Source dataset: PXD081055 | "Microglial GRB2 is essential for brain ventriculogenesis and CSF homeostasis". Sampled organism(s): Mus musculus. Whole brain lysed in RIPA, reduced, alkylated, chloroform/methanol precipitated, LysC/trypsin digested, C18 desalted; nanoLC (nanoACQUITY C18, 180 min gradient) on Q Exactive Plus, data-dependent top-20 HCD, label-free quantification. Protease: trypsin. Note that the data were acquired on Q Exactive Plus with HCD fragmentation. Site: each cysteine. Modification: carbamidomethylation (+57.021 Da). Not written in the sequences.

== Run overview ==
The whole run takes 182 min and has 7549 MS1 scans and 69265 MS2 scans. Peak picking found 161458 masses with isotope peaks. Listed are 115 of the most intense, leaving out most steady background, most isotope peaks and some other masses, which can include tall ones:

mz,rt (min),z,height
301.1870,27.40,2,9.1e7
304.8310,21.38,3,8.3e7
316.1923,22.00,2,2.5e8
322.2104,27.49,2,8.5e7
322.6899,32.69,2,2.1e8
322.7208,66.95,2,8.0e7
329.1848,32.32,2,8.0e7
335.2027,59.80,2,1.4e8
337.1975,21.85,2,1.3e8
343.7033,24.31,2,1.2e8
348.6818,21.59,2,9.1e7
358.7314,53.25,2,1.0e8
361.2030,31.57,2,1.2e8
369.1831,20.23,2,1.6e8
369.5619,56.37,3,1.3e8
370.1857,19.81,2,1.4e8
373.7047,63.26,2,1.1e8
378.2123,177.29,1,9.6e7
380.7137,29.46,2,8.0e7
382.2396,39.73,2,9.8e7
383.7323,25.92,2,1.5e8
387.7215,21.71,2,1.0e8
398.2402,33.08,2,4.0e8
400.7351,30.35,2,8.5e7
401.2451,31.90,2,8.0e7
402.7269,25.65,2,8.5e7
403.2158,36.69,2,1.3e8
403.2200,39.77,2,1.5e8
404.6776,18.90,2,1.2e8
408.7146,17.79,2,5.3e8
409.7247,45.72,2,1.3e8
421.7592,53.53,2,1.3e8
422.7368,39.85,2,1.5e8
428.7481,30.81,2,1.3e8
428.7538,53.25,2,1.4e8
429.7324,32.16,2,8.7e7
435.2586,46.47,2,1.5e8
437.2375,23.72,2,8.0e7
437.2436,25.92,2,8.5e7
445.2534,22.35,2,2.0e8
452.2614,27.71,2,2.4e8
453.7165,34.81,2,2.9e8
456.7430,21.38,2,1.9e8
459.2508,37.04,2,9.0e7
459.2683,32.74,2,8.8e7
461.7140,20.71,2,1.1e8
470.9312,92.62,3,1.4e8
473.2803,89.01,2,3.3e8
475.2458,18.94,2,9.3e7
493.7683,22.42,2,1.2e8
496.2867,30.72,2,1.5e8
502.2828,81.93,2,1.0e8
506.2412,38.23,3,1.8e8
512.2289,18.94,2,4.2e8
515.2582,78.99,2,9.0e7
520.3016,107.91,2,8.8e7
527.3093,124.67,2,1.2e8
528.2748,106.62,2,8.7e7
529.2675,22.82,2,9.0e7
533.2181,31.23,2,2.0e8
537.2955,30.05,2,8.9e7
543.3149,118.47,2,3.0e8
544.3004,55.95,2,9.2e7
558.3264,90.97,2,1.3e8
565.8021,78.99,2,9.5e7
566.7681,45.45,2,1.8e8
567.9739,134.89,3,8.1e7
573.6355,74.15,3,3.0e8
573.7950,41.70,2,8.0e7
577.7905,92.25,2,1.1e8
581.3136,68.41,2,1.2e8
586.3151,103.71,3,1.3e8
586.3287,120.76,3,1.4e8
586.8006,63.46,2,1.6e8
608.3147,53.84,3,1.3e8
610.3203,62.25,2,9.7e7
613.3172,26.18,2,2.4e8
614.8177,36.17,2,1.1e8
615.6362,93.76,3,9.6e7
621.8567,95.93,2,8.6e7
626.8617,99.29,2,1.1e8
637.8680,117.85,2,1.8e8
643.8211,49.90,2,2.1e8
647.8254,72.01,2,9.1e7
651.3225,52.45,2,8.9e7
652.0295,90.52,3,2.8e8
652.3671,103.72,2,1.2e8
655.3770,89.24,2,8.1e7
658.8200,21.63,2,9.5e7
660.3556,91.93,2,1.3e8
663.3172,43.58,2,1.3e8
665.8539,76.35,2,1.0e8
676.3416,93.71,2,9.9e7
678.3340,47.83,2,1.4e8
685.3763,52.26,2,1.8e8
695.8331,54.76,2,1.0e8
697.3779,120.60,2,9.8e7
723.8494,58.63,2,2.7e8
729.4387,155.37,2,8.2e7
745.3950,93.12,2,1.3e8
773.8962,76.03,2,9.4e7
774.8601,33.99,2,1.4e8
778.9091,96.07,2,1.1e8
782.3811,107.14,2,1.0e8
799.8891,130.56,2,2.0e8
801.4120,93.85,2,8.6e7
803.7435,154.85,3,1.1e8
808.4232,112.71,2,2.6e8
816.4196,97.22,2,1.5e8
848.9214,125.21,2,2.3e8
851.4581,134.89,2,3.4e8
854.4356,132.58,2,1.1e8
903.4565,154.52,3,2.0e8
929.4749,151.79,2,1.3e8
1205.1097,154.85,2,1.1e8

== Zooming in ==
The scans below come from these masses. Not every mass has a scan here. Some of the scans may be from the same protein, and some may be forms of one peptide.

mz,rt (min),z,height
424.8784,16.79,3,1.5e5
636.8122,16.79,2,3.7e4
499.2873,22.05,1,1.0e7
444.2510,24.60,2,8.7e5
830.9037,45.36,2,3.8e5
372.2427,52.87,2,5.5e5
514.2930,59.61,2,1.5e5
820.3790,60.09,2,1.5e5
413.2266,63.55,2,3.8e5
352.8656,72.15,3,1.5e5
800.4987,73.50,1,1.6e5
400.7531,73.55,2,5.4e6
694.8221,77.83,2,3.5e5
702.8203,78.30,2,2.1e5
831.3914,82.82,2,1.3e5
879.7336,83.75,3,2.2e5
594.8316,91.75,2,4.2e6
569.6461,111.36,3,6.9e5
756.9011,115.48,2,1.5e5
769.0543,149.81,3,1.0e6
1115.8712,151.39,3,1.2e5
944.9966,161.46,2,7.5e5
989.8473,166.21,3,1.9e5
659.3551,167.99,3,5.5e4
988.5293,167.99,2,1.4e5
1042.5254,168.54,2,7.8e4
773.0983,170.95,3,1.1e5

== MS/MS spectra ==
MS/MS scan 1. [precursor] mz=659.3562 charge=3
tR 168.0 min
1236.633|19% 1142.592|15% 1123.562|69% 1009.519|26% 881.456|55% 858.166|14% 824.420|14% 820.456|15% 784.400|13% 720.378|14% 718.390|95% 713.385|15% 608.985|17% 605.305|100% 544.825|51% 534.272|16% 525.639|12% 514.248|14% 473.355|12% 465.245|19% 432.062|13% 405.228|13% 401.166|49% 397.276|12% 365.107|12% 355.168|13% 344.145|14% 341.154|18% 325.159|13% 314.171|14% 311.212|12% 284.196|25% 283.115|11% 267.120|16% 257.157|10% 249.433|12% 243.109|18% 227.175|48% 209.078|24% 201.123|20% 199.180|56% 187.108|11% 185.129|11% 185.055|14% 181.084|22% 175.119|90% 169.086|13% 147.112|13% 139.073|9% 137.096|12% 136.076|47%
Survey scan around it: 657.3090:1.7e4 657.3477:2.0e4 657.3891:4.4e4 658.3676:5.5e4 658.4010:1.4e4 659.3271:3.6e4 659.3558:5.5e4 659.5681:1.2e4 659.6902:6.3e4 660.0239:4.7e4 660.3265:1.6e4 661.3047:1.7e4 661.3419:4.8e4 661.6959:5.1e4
Labelled peaks: 175.119 is y1 +R | 405.228 is y3 +MV | 534.272 is y4 +E | 605.305 is y5 +A | 718.390 is y6 +I | 881.456 is y7 +Y | 1009.519 is y8 +Q | 1123.562 is y9 +N | 1236.633 is y10 +I | 344.145 is b3 +DDI | 401.166 is b4 +G | 514.248 is b5 +I | 257.157 is y2-NH3 | 185.129 is internal IA | 199.180 is internal II-CO | 227.175 is internal II | 243.109 is internal NQ | 284.196 is internal IGI | 314.171 is internal IAE | 136.076 is imm. Y
Putative peptide: DDIGIILINQYIAEMVR, probability 99%
From: V-type proton ATPase subunit F (Atp6v1f, Q9D1K2)

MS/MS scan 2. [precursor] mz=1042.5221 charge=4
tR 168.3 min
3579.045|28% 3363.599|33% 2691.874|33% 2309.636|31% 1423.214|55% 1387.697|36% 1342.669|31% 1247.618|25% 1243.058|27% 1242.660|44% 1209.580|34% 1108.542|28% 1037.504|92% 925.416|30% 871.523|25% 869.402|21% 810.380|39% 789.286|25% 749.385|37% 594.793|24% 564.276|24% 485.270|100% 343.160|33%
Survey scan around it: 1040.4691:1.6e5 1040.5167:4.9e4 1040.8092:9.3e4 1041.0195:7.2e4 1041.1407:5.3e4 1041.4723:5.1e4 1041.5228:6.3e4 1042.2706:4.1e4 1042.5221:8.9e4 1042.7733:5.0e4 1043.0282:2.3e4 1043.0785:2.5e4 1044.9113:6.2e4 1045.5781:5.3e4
Labelled peaks: 810.380 is y7 | 1037.504 is y9 +LN | 1108.542 is y10 +A | 1209.580 is y11 +T | 749.385 is b14^2 | 1387.697 is b26^2 | 1423.214 is b27^2 +A
Putative peptide: AALPSHVVTMLDN(deam)FPTNLHPMSQLSAAITALNSESNFAR, probability 30%; AALPSHVVTMLDNFPTN(deam)LHPMSQLSAAITALNSESNFAR, probability 10%
From: Citrate synthase, mitochondrial (Cs, Q9CZU6), if the peptide is right

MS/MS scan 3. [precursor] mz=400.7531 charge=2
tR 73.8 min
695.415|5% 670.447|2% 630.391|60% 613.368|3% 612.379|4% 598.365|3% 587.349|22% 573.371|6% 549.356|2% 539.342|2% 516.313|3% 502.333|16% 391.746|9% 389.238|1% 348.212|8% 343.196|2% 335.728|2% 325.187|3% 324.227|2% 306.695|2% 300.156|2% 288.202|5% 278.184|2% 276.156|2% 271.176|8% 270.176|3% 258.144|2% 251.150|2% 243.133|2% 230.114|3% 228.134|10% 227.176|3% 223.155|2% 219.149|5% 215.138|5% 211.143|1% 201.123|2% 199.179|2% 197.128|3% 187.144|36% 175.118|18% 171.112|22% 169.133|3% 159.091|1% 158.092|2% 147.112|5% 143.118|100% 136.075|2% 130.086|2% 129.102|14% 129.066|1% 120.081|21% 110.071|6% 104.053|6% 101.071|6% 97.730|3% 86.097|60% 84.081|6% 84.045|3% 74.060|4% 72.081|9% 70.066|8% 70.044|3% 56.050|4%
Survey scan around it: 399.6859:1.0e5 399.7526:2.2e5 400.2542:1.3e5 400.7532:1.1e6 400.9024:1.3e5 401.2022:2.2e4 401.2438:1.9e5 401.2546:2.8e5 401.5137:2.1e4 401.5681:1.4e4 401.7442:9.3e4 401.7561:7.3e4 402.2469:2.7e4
Labelled peaks: 175.118 is y1 +R | 288.202 is y2 +L | 502.333 is y4 +TL | 573.371 is y5 +A | 630.391 is y6 +G | 171.112 is b2 +GL | 228.134 is b3 +G | 158.092 is y1-NH3 | 271.176 is y2-NH3 | 278.184 is y5-H2O^2 | 612.379 is y6-H2O | 613.368 is y6-NH3 | 306.695 is y6-H2O^2 | 143.118 is a2 | 391.746 is precursor-H2O^2 | 101.071 is internal GA-CO | 129.066 is internal GA | 187.144 is internal TL-CO | 197.128 is internal TL-H2O | 199.179 is internal LL-CO | 215.138 is internal TL | 227.176 is internal LL | 230.114 is internal GAT | 343.196 is internal LGAT | 74.060 is imm. T | 86.097 is imm. L/I
Putative peptide: GLGATLLR, probability 99%
From: Mitochondrial glutamate carrier 1 (Slc25a22, Q9D6M3) (or a close relative)

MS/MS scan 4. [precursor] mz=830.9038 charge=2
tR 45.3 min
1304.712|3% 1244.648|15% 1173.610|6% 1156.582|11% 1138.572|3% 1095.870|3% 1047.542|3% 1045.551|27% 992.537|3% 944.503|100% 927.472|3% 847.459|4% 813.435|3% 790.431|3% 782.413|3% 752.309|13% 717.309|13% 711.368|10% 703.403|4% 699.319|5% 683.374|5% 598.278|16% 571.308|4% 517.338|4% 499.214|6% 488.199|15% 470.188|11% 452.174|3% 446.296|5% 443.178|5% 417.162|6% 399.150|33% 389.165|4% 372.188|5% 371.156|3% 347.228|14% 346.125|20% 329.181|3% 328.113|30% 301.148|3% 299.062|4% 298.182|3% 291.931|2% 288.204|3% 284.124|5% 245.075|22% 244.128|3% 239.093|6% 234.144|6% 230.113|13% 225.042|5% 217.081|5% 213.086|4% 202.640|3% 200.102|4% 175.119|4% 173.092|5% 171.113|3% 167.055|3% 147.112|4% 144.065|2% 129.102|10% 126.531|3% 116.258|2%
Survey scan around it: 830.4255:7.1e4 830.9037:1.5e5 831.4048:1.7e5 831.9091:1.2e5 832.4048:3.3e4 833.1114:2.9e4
Labelled peaks: 147.112 is y1 +K | 234.144 is y2 +S | 347.228 is y3 +L | 446.296 is y4 +V | 517.338 is y5 +A | 703.403 is y7 +GE | 790.431 is y8 +S | 847.459 is y9 +G | 944.503 is y10 +P | 1045.551 is y11 +T | 1173.610 is y12 +Q | 1244.648 is y13 +A | 245.075 is b2 +DE | 346.125 is b3 +T | 417.162 is b4 +A | 488.199 is b5 +A | 717.309 is b7 +QT | 129.102 is y1-H2O | 927.472 is y10-NH3 | 1156.582 is y12-NH3 | 328.113 is b3-H2O | 399.150 is b4-H2O | 470.188 is b5-H2O | 217.081 is a2 | 389.165 is a4 | 171.113 is internal AV | 173.092 is internal TA | 200.102 is internal AQ | 230.113 is internal QT | 244.128 is internal TAA | 301.148 is internal AQT | 372.188 is internal TAAQ | 499.214 is internal PGSGEA
Putative peptide: DETAAQTPGSGEAVLSK, probability 99%
From: Transport and Golgi organization protein 1 homolog (Mia3, Q8BI84)

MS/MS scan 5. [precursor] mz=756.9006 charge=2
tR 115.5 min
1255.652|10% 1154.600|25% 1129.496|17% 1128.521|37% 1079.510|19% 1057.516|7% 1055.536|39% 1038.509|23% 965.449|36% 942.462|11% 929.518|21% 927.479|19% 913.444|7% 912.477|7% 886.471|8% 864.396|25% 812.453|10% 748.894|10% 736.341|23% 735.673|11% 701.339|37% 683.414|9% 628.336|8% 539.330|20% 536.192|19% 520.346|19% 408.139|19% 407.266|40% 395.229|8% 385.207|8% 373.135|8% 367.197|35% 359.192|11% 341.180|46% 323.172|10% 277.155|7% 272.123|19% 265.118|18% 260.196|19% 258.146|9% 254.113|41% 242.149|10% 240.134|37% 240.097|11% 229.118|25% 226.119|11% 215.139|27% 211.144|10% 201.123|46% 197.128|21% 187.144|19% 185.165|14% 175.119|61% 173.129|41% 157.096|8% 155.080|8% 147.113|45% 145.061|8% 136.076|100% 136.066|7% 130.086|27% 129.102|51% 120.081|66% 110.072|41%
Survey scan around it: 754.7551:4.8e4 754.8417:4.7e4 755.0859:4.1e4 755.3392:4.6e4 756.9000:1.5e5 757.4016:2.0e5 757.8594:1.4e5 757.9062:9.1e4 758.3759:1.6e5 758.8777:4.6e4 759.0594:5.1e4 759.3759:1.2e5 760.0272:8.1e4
Labelled peaks: 147.113 is y1 +K | 260.196 is y2 +L | 407.266 is y3 +F | 520.346 is y4 +I | 683.414 is y5 +Y | 812.453 is y6 +E | 927.479 is y7 +D | 1055.536 is y8 +Q | 1154.600 is y9 +V | 1255.652 is y10 +T | 628.336 is y10^2 | 145.061 is b2 +GS | 258.146 is b3 +L | 359.192 is b4 +T | 701.339 is b7 +VQD | 129.102 is y1-H2O | 130.086 is y1-NH3 | 1038.509 is y8-NH3 | 240.134 is b3-H2O | 341.180 is b4-H2O | 173.129 is internal SL-CO | 187.144 is internal LT-CO | 197.128 is internal LT-H2O | 201.123 is internal SL | 215.139 is internal LT | 277.155 is internal YI | 373.135 is internal QDE | 408.139 is internal DEY | 120.081 is imm. F | 136.076 is imm. Y
Putative peptide: GSLTVQDEYIFLK, probability 99%
From: VPS10 domain-containing receptor SorCS2 (Sorcs2, Q9EPR5)

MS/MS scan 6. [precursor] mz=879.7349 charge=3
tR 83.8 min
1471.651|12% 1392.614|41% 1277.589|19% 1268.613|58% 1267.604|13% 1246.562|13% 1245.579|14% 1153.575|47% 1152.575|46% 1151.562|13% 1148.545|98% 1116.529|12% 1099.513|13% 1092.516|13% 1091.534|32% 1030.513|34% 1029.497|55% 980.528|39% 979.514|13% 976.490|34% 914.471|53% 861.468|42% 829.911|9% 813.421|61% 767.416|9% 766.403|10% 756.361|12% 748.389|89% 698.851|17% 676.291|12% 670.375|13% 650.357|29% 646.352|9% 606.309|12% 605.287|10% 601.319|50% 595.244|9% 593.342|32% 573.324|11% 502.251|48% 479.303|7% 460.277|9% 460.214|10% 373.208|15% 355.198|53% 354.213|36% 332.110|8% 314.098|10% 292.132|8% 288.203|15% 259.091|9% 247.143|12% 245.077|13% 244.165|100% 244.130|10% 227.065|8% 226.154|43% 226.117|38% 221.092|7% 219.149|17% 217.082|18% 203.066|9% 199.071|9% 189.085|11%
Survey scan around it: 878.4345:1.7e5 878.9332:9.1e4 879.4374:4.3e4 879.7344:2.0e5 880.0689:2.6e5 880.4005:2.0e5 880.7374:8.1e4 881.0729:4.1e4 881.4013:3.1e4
Labelled peaks: 244.165 is y2 +PK | 373.208 is y3 +E | 502.251 is y4 +E | 601.319 is y5 +V | 748.389 is y6 +F | 861.468 is y7 +L | 976.490 is y8 +D | 1091.534 is y9 +D | 1148.545 is y10 +G | 1277.589 is y11 +E | 1392.614 is y12 +D | 226.154 is b2 +KP | 354.213 is b3 +Q | 593.342 is b6 +PAA | 650.357 is b7 +G | 813.421 is b8 +Y | 914.471 is b9 +T | 1029.497 is b10 +D | 1116.529 is b11 +S | 1245.579 is b12 +E | 355.198 is y3-H2O | 1099.513 is b11-NH3 | 189.085 is internal TD-CO | 199.071 is internal TD-H2O | 203.066 is internal DS | 217.082 is internal TD | 219.149 is internal FV-CO | 221.092 is internal GY | 226.117 is internal PQ | 227.065 is internal ED-H2O | 245.077 is internal ED | 247.143 is internal FV | 259.091 is internal EE | 314.098 is internal DSE-H2O | 332.110 is internal DSE
Putative peptide: KPQPAAGYTDSEDEGDDLFVEEPK, probability 99%
From: Transport and Golgi organization protein 1 homolog (Mia3, Q8BI84)

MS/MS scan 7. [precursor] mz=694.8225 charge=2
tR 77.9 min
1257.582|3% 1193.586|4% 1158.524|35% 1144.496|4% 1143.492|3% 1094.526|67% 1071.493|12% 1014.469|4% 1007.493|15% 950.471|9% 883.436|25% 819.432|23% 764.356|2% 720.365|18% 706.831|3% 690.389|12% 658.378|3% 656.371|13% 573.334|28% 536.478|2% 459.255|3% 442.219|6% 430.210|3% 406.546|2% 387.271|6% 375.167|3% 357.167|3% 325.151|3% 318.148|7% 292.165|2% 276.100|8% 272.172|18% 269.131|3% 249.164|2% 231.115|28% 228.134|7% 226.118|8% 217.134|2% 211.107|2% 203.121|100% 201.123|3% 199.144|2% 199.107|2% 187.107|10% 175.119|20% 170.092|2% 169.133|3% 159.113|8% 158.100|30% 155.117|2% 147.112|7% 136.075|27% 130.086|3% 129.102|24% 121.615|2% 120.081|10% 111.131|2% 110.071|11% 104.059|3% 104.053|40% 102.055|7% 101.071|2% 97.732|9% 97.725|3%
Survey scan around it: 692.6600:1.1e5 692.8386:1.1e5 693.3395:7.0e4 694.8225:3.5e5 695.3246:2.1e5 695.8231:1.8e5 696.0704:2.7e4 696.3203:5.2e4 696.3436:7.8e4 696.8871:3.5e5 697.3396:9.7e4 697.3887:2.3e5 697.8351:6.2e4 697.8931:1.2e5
Labelled peaks: 175.119 is y1 +R | 387.271 is y3 +LV | 573.334 is y5 +GE | 720.365 is y6 +M(ox) | 883.436 is y7 +Y | 442.219 is y7^2 | 1014.469 is y8 +M | 1071.493 is y9 +G | 1158.524 is y10 +S | 1257.582 is y11 +V | 231.115 is b2 +MV | 318.148 is b3 +S | 375.167 is b4 +G | 656.371 is y6-CH4SO | 819.432 is y7-CH4SO | 950.471 is y8-CH4SO | 1007.493 is y9-CH4SO | 1094.526 is y10-CH4SO | 203.121 is a2 | 159.113 is internal VS-CO | 187.107 is internal VS | 276.100 is internal SGM | 102.055 is imm. E | 104.053 is imm. M | 136.075 is imm. Y
Putative peptide: MVSGMYM(ox)GELVR, probability 99%
From: Hexokinase-1 (Hk1, P17710)

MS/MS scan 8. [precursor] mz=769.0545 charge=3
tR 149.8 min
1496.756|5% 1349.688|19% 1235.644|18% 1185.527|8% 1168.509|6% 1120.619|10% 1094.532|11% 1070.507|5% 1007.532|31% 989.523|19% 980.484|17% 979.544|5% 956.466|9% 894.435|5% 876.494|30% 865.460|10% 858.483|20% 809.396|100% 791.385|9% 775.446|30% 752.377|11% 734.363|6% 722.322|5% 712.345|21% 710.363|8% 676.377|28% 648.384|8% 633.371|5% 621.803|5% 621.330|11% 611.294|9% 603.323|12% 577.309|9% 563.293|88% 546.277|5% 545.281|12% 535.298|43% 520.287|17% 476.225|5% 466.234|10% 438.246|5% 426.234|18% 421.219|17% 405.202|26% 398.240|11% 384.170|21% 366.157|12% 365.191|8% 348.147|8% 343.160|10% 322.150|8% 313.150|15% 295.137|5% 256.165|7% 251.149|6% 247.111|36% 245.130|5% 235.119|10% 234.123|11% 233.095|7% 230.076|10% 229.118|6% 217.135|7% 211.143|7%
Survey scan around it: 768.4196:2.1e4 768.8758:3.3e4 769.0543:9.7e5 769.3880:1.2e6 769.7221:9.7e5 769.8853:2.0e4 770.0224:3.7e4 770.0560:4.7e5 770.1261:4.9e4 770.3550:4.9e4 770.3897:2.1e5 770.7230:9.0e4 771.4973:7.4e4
Labelled peaks: 247.111 is y2 +PM | 384.170 is y3 +H | 611.294 is y5 +NL | 712.345 is y6 +T | 809.396 is y7 +P | 405.202 is y7^2 | 956.466 is y8 +F | 1070.507 is y9 +N | 1185.527 is y10 +D | 256.165 is b3 +AAL | 577.309 is b6 +PSH | 676.377 is b7 +V | 775.446 is b8 +V | 876.494 is b9 +T | 1007.532 is b10 +M | 1120.619 is b11 +L | 1235.644 is b12 +D | 1349.688 is b13 +N | 1496.756 is b14 +F | 366.157 is y3-H2O | 791.385 is y7-H2O | 1168.509 is y10-NH3 | 858.483 is b9-H2O | 989.523 is b10-H2O | 648.384 is a7 | 979.544 is a10 | 211.143 is internal LP | 217.135 is internal ML-CO | 229.118 is internal LD | 230.076 is internal DN | 233.095 is internal TM | 235.119 is internal HP | 245.130 is internal ML | 251.149 is internal LH | 295.137 is internal PTN-H2O | 313.150 is internal PTN | 322.150 is internal PSH | 343.160 is internal LDN | 365.191 is internal NLH | 421.219 is internal PSHV | 426.234 is internal PTNL | 520.287 is internal PSHVV | 563.293 is internal PTNLH | 621.330 is internal PSHVVT
Putative peptide: AALPSHVVTMLDNFPTNLHPM, probability 99%
From: Citrate synthase, mitochondrial (Cs, Q9CZU6)

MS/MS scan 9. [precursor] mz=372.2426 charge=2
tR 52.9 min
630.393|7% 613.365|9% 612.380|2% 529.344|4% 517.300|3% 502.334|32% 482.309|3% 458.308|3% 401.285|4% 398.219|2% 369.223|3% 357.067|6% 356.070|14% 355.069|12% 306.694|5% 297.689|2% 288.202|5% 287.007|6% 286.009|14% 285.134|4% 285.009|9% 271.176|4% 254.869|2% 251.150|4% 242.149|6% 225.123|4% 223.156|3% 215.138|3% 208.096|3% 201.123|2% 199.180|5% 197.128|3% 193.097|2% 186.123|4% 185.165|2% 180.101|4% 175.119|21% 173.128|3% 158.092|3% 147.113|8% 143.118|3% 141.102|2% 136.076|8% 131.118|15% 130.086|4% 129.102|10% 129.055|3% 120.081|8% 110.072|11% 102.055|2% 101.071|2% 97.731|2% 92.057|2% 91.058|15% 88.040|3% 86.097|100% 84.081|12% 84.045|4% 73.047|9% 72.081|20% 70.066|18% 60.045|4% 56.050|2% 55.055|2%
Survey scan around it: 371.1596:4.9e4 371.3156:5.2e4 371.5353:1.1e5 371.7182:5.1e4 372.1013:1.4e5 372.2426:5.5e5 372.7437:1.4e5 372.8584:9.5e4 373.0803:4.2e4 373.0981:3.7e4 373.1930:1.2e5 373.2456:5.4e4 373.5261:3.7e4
Compared with scan 3, the neutral mass is about 57.02 Da lighter. Recurring here: scan 3's y1, y2, y4 and y6.
Labelled peaks: 175.119 is y1 +R | 288.202 is y2 +L | 401.285 is y3 +L | 502.334 is y4 +T | 630.393 is y6 +GA | 242.149 is b3 +LGA | 158.092 is y1-NH3 | 271.176 is y2-NH3 | 612.380 is y6-H2O | 613.365 is y6-NH3 | 306.694 is y6-H2O^2 | 143.118 is a2 | 197.128 is internal TL-H2O | 215.138 is internal TL | 86.097 is imm. L/I
Putative peptide: LGATLLR, probability 95%
From: Mitochondrial glutamate carrier 1 (Slc25a22, Q9D6M3) (or a close relative)

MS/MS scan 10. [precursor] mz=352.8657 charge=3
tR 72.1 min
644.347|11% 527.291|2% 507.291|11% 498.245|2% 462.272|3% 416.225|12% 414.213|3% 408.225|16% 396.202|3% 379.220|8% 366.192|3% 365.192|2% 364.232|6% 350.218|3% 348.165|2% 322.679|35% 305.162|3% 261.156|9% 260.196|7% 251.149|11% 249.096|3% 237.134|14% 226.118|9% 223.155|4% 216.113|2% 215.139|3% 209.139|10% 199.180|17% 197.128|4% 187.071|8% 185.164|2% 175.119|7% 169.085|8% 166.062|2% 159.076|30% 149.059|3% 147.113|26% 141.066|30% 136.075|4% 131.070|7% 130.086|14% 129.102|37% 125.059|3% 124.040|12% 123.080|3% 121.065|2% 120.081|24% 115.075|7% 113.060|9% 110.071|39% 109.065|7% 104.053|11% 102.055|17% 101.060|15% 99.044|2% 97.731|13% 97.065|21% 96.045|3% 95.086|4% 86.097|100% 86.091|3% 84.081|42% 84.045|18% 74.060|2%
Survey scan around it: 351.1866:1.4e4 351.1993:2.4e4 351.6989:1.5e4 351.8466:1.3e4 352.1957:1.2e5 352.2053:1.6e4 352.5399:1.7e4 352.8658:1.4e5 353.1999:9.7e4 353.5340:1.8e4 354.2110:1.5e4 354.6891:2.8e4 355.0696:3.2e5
Labelled peaks: 147.113 is y1 +K | 74.060 is y1^2 | 261.156 is y2 +N | 408.225 is y3 +F | 507.291 is y4 +V | 644.347 is y5 +H | 322.679 is y5^2 | 379.220 is y6^2 +I | 187.071 is b2 +GE | 129.102 is y1-H2O | 130.086 is y1-NH3 | 159.076 is a2 | 209.139 is internal HV-CO | 223.155 is internal IH-CO | 237.134 is internal HV | 251.149 is internal IH | 350.218 is internal IHV | 364.232 is internal LIH | 498.245 is internal HVFN | 84.045 is imm. E-H2O | 84.081 is imm. K-NH3 | 86.097 is imm. L/I | 102.055 is imm. E | 110.071 is imm. H | 120.081 is imm. F
Putative peptide: GELIHVFNK, probability 99%
From: Cytosolic 5'-nucleotidase 3A (Nt5c3a, Q9D020)

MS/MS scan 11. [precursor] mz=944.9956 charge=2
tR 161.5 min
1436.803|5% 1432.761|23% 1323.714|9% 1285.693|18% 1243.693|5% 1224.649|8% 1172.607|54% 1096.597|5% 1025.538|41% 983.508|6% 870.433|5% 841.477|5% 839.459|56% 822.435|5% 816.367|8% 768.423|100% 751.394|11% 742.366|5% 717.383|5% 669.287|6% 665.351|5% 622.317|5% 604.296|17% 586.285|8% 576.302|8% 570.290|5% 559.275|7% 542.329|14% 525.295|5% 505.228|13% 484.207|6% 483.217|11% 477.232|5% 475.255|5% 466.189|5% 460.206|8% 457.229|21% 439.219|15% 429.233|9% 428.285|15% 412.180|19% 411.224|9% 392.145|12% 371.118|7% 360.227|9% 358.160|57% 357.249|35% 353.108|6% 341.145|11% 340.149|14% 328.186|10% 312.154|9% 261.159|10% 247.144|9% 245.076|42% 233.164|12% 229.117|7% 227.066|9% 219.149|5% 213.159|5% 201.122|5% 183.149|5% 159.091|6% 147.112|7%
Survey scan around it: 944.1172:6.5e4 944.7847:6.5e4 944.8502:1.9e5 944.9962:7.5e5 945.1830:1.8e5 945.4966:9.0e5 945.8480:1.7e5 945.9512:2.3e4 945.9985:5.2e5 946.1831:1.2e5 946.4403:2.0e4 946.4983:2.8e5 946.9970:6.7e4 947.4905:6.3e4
Labelled peaks: 147.112 is y1 +K | 357.249 is y3 +PL | 428.285 is y4 +A | 542.329 is y5 +N | 768.423 is y7 +PE | 839.459 is y8 +A | 1025.538 is y9 +W | 1172.607 is y10 +F | 1285.693 is y11 +I | 1432.761 is y12 +F | 245.076 is b2 +ED | 358.160 is b3 +L | 457.229 is b4 +V | 604.296 is b5 +F | 717.383 is b6 +I | 751.394 is y7-NH3 | 822.435 is y8-NH3 | 411.224 is y8-H2O^2 | 227.066 is b2-H2O | 340.149 is b3-H2O | 439.219 is b4-H2O | 586.285 is b5-H2O | 429.233 is a4 | 576.302 is a5 | 201.122 is internal DL-CO | 213.159 is internal LV | 219.149 is internal VF-CO | 229.117 is internal DL | 233.164 is internal FI-CO | 247.144 is internal VF | 261.159 is internal FI | 328.186 is internal DLV | 341.145 is internal PEN | 360.227 is internal LVF | 412.180 is internal APEN | 475.255 is internal DLVF | 622.317 is internal PENAPL | 159.091 is imm. W
Putative peptide: EDLVFIFWAPENAPLK, probability 99%
From: Cofilin-1 (Cfl1, P18760)
Apparently also in the isolation window: EDGSIIIVPATQTAIVQLLQGEHMLR, 3+, precursor 944.85. Ions: 742.366 is y6 | 983.508 is y8 | 1096.597 is y9 | 1224.649 is b12 | 1323.714 is y11 | 1436.803 is y12

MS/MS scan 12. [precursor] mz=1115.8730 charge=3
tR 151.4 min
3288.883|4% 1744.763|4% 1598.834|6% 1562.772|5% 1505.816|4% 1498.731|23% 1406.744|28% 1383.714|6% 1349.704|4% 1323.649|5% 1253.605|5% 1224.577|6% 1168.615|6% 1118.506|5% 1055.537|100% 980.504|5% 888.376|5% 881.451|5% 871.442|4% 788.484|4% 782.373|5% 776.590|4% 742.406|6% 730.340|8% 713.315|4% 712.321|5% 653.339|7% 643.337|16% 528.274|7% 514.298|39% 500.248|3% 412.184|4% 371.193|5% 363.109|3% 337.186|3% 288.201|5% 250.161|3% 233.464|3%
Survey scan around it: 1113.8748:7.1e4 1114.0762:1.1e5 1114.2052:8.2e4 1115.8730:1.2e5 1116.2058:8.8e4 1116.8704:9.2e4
Labelled peaks: 288.201 is y2 +LR | 514.298 is y4 +PE | 643.337 is y5 +E | 742.406 is y6 +V | 871.442 is y7 +E | 1055.537 is y9 +PS | 528.274 is y9^2 | 1168.615 is y10 +L | 1383.714 is y12 +TN | 1498.731 is y13 +D | 500.248 is b6 | 730.340 is b8 +ET | 412.184 is b5-NH3 | 712.321 is b8-H2O | 713.315 is b8-NH3
Putative peptide: SGGINAETPSGDDFSLSLVDTNLPSEVEPELR, probability 90%
From: Protein Njmu-R1 (Q9CYI0)

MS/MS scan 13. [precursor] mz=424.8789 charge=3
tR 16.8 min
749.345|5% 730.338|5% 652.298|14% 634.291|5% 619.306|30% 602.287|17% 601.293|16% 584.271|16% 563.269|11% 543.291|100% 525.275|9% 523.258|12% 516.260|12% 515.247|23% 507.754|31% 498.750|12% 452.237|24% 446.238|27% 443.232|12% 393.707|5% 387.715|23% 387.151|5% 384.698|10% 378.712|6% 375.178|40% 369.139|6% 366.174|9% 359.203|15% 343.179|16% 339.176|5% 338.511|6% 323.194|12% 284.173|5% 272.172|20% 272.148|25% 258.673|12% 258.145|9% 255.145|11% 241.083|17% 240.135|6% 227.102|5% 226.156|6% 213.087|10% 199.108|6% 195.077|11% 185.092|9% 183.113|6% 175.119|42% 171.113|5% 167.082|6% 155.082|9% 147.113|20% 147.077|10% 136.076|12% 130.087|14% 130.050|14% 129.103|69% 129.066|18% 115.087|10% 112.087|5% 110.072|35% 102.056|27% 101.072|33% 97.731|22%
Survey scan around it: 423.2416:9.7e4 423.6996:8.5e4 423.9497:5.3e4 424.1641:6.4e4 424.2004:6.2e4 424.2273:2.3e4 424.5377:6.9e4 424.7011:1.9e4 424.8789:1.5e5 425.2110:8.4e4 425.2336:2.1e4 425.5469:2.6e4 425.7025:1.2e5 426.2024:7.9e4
Labelled peaks: 175.119 is y1 +R | 272.172 is y2 +P | 359.203 is y3 +S | 446.238 is y4 +S | 543.291 is y5 +P | 272.148 is y5^2 | 226.156 is b2 +KP | 515.247 is b5 +SSD | 602.287 is b6 +S | 730.338 is b7 +Q | 255.145 is y2-NH3 | 525.275 is y5-H2O | 584.271 is b6-H2O | 387.151 is internal PSSD | 101.072 is imm. Q | 112.087 is imm. R-NH3
Putative peptide: KPSSDSQPSSPR, probability 99%
From: Rho GTPase-activating protein 39 (Arhgap39, P59281)

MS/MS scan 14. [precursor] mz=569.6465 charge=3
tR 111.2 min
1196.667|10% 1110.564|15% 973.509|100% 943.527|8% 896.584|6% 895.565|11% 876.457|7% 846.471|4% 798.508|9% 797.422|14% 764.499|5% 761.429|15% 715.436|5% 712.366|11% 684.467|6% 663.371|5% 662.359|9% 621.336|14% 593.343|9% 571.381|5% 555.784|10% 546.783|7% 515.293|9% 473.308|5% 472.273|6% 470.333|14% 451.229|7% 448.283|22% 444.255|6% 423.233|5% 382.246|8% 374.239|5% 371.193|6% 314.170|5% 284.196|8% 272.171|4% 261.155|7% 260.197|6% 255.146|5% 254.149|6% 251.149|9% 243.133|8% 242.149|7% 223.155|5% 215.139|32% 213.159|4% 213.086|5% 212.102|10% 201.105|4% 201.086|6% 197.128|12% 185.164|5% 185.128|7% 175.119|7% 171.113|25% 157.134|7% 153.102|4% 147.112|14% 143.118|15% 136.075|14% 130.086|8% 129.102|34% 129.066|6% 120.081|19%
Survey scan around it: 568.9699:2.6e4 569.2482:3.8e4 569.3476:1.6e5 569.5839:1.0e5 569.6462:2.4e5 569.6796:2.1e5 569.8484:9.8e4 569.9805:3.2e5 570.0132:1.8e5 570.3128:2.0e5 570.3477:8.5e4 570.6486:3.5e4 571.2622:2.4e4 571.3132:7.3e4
Labelled peaks: 175.119 is y1 +R | 272.171 is y2 +P | 444.255 is y4 +TA | 515.293 is y5 +A | 662.359 is y6 +F | 761.429 is y7 +V | 876.457 is y8 +D | 973.509 is y9 +P | 1110.564 is y10 +H | 555.784 is y10^2 | 712.366 is y13^2 +AEL | 797.422 is y15^2 +GL | 171.113 is b2 +IG | 284.196 is b3 +L | 255.146 is y2-NH3 | 546.783 is y10-H2O^2 | 153.102 is b2-H2O | 143.118 is a2 | 157.134 is internal LA-CO | 185.128 is internal LA | 201.086 is internal AE | 213.086 is internal PD | 215.139 is internal EL-CO | 223.155 is internal LH-CO | 242.149 is internal GLA | 243.133 is internal EL | 251.149 is internal LH | 314.170 is internal LAE | 371.193 is internal GLAE | 451.229 is internal AELH | 120.081 is imm. F
Putative peptide: IGLAELHPDVFATAPR, probability 99%
From: Large ribosomal subunit protein uL4m (Mrpl4, Q9DCU6)
Apparently also in the isolation window: VAIVKPGVPMEIVLNK, 3+, precursor 569.68. Ions: 147.112 is y1 | 261.155 is y2 | 374.239 is y3 | 473.308 is y4 | 715.436 is y6 | 764.499 is b8 | 846.471 is y7 | 943.527 is y8 | 1196.667 is y11

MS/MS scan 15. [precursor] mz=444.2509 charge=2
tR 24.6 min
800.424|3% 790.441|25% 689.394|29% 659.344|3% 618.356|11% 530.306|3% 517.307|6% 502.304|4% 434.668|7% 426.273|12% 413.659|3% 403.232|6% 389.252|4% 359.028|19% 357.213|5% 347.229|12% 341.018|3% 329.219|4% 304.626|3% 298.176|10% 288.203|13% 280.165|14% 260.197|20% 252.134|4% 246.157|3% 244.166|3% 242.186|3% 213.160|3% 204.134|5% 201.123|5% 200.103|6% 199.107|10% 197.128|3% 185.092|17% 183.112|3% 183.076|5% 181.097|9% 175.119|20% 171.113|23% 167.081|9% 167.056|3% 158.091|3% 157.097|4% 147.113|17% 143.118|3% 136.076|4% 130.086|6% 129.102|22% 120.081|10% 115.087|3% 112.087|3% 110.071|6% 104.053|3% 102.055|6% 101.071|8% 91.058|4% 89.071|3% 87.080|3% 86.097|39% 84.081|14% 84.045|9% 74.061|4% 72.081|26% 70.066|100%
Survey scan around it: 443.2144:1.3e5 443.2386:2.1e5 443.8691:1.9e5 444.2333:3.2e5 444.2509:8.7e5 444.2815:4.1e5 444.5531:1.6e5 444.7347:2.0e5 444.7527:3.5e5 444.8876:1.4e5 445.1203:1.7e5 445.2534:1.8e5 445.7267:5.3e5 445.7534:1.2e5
Labelled peaks: 175.119 is y1 +R | 389.252 is y3 +LT | 517.307 is y4 +Q | 618.356 is y5 +T | 689.394 is y6 +A | 790.441 is y7 +T | 199.107 is b2 +PT | 158.091 is y1-NH3 | 181.097 is b2-H2O | 252.134 is b3-H2O | 171.113 is a2 | 70.066 is imm. P | 74.061 is imm. T | 84.045 is imm. Q-NH3 | 86.097 is imm. L/I | 101.071 is imm. Q | 112.087 is imm. R-NH3
Putative peptide: PTATQLTR, probability 99%
From: Mitochondrial glutamate carrier 1 (Slc25a22, Q9D6M3)

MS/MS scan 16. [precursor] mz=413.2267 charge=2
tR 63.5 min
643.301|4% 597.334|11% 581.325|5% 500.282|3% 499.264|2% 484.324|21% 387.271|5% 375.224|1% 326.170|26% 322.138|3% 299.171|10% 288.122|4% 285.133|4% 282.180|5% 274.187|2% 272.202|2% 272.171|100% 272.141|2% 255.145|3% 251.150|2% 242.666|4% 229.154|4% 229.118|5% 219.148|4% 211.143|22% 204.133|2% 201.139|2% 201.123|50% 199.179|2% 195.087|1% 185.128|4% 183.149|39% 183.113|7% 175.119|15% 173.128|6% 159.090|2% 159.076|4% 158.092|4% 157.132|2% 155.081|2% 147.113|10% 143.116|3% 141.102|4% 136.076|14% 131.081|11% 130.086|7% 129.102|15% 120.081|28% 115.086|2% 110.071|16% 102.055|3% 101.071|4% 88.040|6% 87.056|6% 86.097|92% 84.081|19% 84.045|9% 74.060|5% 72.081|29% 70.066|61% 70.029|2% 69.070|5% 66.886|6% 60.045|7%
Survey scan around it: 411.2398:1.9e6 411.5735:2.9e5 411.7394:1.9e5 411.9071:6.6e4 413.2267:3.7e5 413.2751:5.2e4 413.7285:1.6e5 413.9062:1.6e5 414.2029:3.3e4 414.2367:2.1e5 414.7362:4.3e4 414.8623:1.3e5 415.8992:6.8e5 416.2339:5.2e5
Labelled peaks: 175.119 is y1 +R | 272.171 is y2 +P | 500.282 is y4 +LD | 597.334 is y5 +P | 299.171 is y5^2 | 229.118 is b2 +DL | 326.170 is b3 +P | 158.092 is y1-NH3 | 255.145 is y2-NH3 | 88.040 is a1 | 201.123 is a2 | 183.149 is internal LP-CO | 211.143 is internal LP | 70.066 is imm. P | 86.097 is imm. L/I
Putative peptide: DLPLDPR, probability 80%
From: Transport and Golgi organization protein 1 homolog (Mia3, Q8BI84), if the peptide is right

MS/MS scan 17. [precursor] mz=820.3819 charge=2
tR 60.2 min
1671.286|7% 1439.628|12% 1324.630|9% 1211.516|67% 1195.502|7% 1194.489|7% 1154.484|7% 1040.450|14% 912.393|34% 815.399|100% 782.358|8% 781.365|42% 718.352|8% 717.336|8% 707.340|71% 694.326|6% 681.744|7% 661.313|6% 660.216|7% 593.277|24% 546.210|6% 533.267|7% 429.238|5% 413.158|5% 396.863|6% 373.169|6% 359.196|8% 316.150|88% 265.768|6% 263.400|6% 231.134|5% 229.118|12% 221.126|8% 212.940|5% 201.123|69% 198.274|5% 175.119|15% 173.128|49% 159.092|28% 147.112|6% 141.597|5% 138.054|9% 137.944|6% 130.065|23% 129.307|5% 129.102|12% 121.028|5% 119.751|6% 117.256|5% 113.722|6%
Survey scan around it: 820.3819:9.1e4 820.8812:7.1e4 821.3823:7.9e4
Labelled peaks: 147.112 is y1 +K | 593.277 is y5 | 694.326 is y6 +T | 781.365 is y7 +S | 912.393 is y8 +M | 1040.450 is y9 +Q | 1154.484 is y10 +N | 1211.516 is y11 +G | 1439.628 is y13 +DI | 201.123 is b2 +SL | 316.150 is b3 +D | 429.238 is b4 +I | 129.102 is y1-H2O | 231.134 is y2-NH3 | 359.196 is y3-H2O | 1194.489 is y11-NH3 | 173.128 is a2 | 229.118 is internal LD | 1195.502 is y11-NH3 iso1
Putative peptide: SLDIGNQMSTSEETK, probability 99%
From: SCY1-like protein 2 (Scyl2, Q8CFE4)

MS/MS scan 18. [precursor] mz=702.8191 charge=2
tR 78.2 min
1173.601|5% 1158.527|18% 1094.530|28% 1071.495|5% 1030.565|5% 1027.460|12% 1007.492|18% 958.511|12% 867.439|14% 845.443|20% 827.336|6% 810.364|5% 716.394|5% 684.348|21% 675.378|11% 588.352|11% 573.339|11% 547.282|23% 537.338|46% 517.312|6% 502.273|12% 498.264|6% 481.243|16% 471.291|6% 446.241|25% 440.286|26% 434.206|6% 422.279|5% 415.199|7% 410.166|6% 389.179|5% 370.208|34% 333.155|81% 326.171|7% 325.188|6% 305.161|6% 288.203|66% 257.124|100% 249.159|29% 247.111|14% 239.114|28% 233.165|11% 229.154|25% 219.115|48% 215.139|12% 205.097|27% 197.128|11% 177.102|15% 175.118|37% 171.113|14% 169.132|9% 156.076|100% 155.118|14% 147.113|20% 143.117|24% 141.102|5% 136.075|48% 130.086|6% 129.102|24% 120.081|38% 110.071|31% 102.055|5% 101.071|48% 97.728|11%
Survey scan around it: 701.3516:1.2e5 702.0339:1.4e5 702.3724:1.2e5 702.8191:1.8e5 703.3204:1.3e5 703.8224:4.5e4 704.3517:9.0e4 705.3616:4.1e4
Relative to scan 7, the neutral mass is about 15.99 Da heavier. Shared peaks include that scan's y1, y5, y9 and y10. Shifted by that mass: scan 7's b2 to 247.111.
Labelled peaks: 175.118 is y1 +R | 573.339 is y5 | 867.439 is y7 +YM | 1071.495 is y9 +GM(ox) | 1158.527 is y10 +S | 247.111 is b2 +M(ox)V | 1007.492 is y9-CH4SO | 1094.530 is y10-CH4SO | 219.115 is a2 | 102.055 is imm. E | 136.075 is imm. Y
Putative peptide: M(ox)VSGM(ox)YMGELVR, probability 90%
From: Hexokinase-1 (Hk1, P17710)

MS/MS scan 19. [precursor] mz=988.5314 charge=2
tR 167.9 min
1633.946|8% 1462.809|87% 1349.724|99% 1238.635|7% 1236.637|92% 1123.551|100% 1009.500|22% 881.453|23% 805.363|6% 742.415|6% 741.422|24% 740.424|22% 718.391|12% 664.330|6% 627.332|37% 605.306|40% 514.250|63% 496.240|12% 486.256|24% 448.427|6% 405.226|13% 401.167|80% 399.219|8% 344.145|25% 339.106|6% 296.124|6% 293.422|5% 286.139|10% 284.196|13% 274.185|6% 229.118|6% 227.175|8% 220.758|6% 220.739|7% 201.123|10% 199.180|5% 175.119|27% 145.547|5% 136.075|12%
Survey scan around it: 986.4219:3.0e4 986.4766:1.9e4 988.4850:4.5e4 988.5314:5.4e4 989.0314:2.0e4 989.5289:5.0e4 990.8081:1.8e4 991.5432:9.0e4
Same neutral mass as scan 1, at another charge and at about the same time. Shared peaks include that scan's y1, y3, y5, y6, y7, y8, y9 and y10.
Labelled peaks: 175.119 is y1 +R | 274.185 is y2 +V | 405.226 is y3 +M | 605.306 is y5 +AE | 718.391 is y6 +I | 881.453 is y7 +Y | 1009.500 is y8 +Q | 1123.551 is y9 +N | 1236.637 is y10 +I | 1349.724 is y11 +L | 1462.809 is y12 +I | 344.145 is b3 +DDI | 401.167 is b4 +G | 514.250 is b5 +I | 627.332 is b6 +I | 740.424 is b7 +L | 496.240 is b5-H2O | 486.256 is a5 | 199.180 is internal II-CO | 201.123 is internal DI-CO | 227.175 is internal II | 229.118 is internal DI | 284.196 is internal IGI | 286.139 is internal DIG | 136.075 is imm. Y
Putative peptide: DDIGIILINQYIAEMVR, probability 99%
From: V-type proton ATPase subunit F (Atp6v1f, Q9D1K2)

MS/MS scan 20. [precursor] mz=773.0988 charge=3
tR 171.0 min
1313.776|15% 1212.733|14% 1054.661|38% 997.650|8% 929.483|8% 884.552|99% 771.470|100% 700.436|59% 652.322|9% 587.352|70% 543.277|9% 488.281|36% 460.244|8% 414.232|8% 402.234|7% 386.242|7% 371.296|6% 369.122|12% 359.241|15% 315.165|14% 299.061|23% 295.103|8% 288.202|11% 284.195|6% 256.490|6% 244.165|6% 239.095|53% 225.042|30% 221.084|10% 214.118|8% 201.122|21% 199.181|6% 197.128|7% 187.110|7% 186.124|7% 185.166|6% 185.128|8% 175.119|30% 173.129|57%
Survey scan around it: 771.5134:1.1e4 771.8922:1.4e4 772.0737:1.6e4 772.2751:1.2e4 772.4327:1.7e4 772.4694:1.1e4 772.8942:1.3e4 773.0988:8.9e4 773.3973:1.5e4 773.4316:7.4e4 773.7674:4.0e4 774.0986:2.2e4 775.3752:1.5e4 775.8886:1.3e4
Labelled peaks: 175.119 is y1 +R | 288.202 is y2 +L | 359.241 is y3 +A | 488.281 is y4 +E | 587.352 is y5 +V | 700.436 is y6 +L | 771.470 is y7 +A | 386.242 is y7^2 | 884.552 is y8 +L | 997.650 is y9 +I | 1054.661 is y10 +G | 1212.733 is y12 +GT | 1313.776 is y13 +T | 201.122 is b2 +SL | 315.165 is b3 +N | 414.232 is b4 +V | 543.277 is b5 +E | 173.129 is a2 | 185.128 is internal LA | 186.124 is internal NV-CO | 214.118 is internal NV | 284.195 is internal GIL
Putative peptide: SLNVESNFITGTGILALVEALR, probability 99%
From: Tropomodulin-2 (Tmod2, Q9JKK7)

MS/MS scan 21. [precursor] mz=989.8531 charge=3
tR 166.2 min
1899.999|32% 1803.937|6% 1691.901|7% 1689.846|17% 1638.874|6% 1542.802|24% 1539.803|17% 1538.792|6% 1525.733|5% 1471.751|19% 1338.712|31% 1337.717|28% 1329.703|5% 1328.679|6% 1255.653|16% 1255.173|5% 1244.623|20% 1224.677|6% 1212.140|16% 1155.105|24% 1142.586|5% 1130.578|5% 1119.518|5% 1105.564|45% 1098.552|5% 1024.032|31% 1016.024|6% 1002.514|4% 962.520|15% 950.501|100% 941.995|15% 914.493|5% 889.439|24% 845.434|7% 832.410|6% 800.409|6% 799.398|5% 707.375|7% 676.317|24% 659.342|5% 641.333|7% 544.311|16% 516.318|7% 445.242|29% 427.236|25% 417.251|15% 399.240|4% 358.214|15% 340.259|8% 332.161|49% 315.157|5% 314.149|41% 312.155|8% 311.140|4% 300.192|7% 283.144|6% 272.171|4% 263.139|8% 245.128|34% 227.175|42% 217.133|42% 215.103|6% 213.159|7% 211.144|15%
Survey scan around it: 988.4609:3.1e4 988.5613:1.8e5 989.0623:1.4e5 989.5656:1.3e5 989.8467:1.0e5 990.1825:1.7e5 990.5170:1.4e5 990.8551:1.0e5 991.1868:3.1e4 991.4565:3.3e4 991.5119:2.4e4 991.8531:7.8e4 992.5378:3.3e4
Labelled peaks: 676.317 is y6 | 832.410 is y7 +R | 889.439 is y8 +G | 1002.514 is y9 +L | 1130.578 is y10 +Q | 1244.623 is y11 +N | 1471.751 is y13 +NL | 1542.802 is y14 +A | 1689.846 is y15 +F | 845.434 is y15^2 | 1899.999 is y17 +PL | 950.501 is y17^2 | 1024.032 is y18^2 +F | 1105.564 is y19^2 +Y | 1155.105 is y20^2 +V | 1255.173 is y22^2 +SI | 1328.679 is y23^2 +F | 215.103 is b2 +DV | 312.155 is b3 +P | 659.342 is b6 +FSI | 941.995 is y17-NH3^2 | 641.333 is b6-H2O | 211.144 is internal PL | 213.159 is internal IV | 217.133 is internal PF-CO | 245.128 is internal PF | 263.139 is internal VY | 283.144 is internal YF-CO | 300.192 is internal SIV | 311.140 is internal YF | 314.149 is internal PFS-H2O | 332.161 is internal PFS | 358.214 is internal FPL | 445.242 is internal PFSI | 544.311 is internal PFSIV | 707.375 is internal PFSIVY
Putative peptide: DVPFSIVYFPLFANLNQLGRPSSEEK, probability 90%
From: Mitochondrial glutamate carrier 1 (Slc25a22, Q9D6M3)

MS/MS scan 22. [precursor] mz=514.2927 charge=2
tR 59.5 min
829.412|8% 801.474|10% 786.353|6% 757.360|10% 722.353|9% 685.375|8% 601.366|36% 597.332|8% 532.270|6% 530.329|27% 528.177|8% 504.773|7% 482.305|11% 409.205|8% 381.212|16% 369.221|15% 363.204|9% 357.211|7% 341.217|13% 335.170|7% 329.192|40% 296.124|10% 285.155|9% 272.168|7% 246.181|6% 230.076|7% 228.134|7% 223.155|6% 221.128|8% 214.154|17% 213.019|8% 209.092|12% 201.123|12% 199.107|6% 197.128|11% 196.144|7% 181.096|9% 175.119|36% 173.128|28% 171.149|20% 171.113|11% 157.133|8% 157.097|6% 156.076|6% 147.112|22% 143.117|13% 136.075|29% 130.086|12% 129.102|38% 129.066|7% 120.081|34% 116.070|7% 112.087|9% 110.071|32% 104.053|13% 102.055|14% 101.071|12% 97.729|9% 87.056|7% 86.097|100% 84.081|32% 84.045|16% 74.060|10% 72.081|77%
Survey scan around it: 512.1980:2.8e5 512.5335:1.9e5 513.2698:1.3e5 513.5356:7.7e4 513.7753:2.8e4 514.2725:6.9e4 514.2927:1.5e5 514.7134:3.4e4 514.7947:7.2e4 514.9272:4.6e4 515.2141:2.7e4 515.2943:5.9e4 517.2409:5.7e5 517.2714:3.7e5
Labelled peaks: 147.112 is y1 +K | 246.181 is y2 +V | 530.329 is y5 +GVQ | 601.366 is y6 +A | 801.474 is y8 +SL | 129.102 is y1-H2O | 130.086 is y1-NH3 | 357.211 is y3-NH3 | 209.092 is b2-H2O | 296.124 is b3-H2O | 409.205 is b4-H2O | 102.055 is a1 | 199.107 is a2 | 228.134 is internal AGV | 285.155 is internal GVQ | 341.217 is internal LAGV | 72.081 is imm. V | 84.045 is imm. E-H2O | 84.081 is imm. K-NH3 | 86.097 is imm. L/I | 101.071 is imm. Q
Putative peptide: EPSLAGVQVK, probability 99%
From: Histone deacetylase 4 (Hdac4, Q6NZM9)

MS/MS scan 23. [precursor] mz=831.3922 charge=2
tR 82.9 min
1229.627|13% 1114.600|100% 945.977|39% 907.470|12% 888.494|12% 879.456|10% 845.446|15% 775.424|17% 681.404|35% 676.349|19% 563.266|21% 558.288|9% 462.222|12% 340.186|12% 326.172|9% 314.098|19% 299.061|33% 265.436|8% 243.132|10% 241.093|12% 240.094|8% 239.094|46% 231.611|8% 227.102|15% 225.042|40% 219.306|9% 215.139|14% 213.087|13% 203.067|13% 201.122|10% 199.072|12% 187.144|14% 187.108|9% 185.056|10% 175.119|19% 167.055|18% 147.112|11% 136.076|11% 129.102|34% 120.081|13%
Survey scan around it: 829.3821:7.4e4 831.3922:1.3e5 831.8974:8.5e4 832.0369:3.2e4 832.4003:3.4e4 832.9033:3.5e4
Labelled peaks: 147.112 is y1 +K | 462.222 is y4 +GEE | 563.266 is y5 +T | 676.349 is y6 +I | 775.424 is y7 +V | 888.494 is y8 +L | 1114.600 is y10 +PE | 1229.627 is y11 +D | 203.067 is b2 +DS | 129.102 is y1-H2O | 185.056 is b2-H2O | 314.098 is b3-H2O | 340.186 is internal PEL
Putative peptide: DSETDPELVITGEEK, probability 99%
From: Transport and Golgi organization protein 1 homolog (Mia3, Q8BI84)

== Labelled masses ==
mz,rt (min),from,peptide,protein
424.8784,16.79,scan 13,KPSSDSQPSSPR,Arhgap39
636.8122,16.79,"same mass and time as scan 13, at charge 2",KPSSDSQPSSPR,Arhgap39
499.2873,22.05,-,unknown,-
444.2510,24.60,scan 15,PTATQLTR,Slc25a22
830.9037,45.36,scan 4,DETAAQTPGSGEAVLSK,Mia3
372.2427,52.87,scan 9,LGATLLR,Slc25a22 (or a close relative)
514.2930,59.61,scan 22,EPSLAGVQVK,Hdac4
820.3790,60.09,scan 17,SLDIGNQMSTSEETK,Scyl2
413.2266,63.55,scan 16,DLPLDPR (uncertain),"Mia3, if the peptide is right"
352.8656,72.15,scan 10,GELIHVFNK,Nt5c3a
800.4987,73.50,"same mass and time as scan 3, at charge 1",GLGATLLR,Slc25a22 (or a close relative)
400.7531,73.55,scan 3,GLGATLLR,Slc25a22 (or a close relative)
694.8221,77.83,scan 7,MVSGMYM(ox)GELVR,Hk1
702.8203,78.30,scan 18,M(ox)VSGM(ox)YMGELVR,Hk1
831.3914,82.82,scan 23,DSETDPELVITGEEK,Mia3
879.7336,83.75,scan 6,KPQPAAGYTDSEDEGDDLFVEEPK,Mia3
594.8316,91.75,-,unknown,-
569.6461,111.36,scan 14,IGLAELHPDVFATAPR,Mrpl4
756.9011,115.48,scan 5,GSLTVQDEYIFLK,Sorcs2
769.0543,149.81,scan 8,AALPSHVVTMLDNFPTNLHPM,Cs
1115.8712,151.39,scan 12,SGGINAETPSGDDFSLSLVDTNLPSEVEPELR,Protein Njmu-R1 (Q9CYI0)
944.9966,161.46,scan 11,EDLVFIFWAPENAPLK,Cfl1
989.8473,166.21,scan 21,DVPFSIVYFPLFANLNQLGRPSSEEK,Slc25a22
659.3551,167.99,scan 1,DDIGIILINQYIAEMVR,Atp6v1f
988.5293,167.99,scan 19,DDIGIILINQYIAEMVR,Atp6v1f
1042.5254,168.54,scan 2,AALPSHVVTMLDN(deam)FPTNLHPMSQLSAAITALNSESNFAR (only a guess),"Cs, if the peptide is right"
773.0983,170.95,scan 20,SLNVESNFITGTGILALVEALR,Tmod2

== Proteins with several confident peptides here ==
- Scans 3, 9, 15 and 21: 4 peptides of Mitochondrial glutamate carrier 1 (Slc25a22, Q9D6M3). These scans cover residues 168-175 and 189-222 of its 323 residues. 2 of the peptides could also come from a close relative.
- Scans 4, 6 and 23: 3 peptides of Transport and Golgi organization protein 1 homolog (Mia3, Q8BI84). These scans cover residues 411-434, 440-454 and 811-827 of its 1930 residues. Scan 16 may belong here too.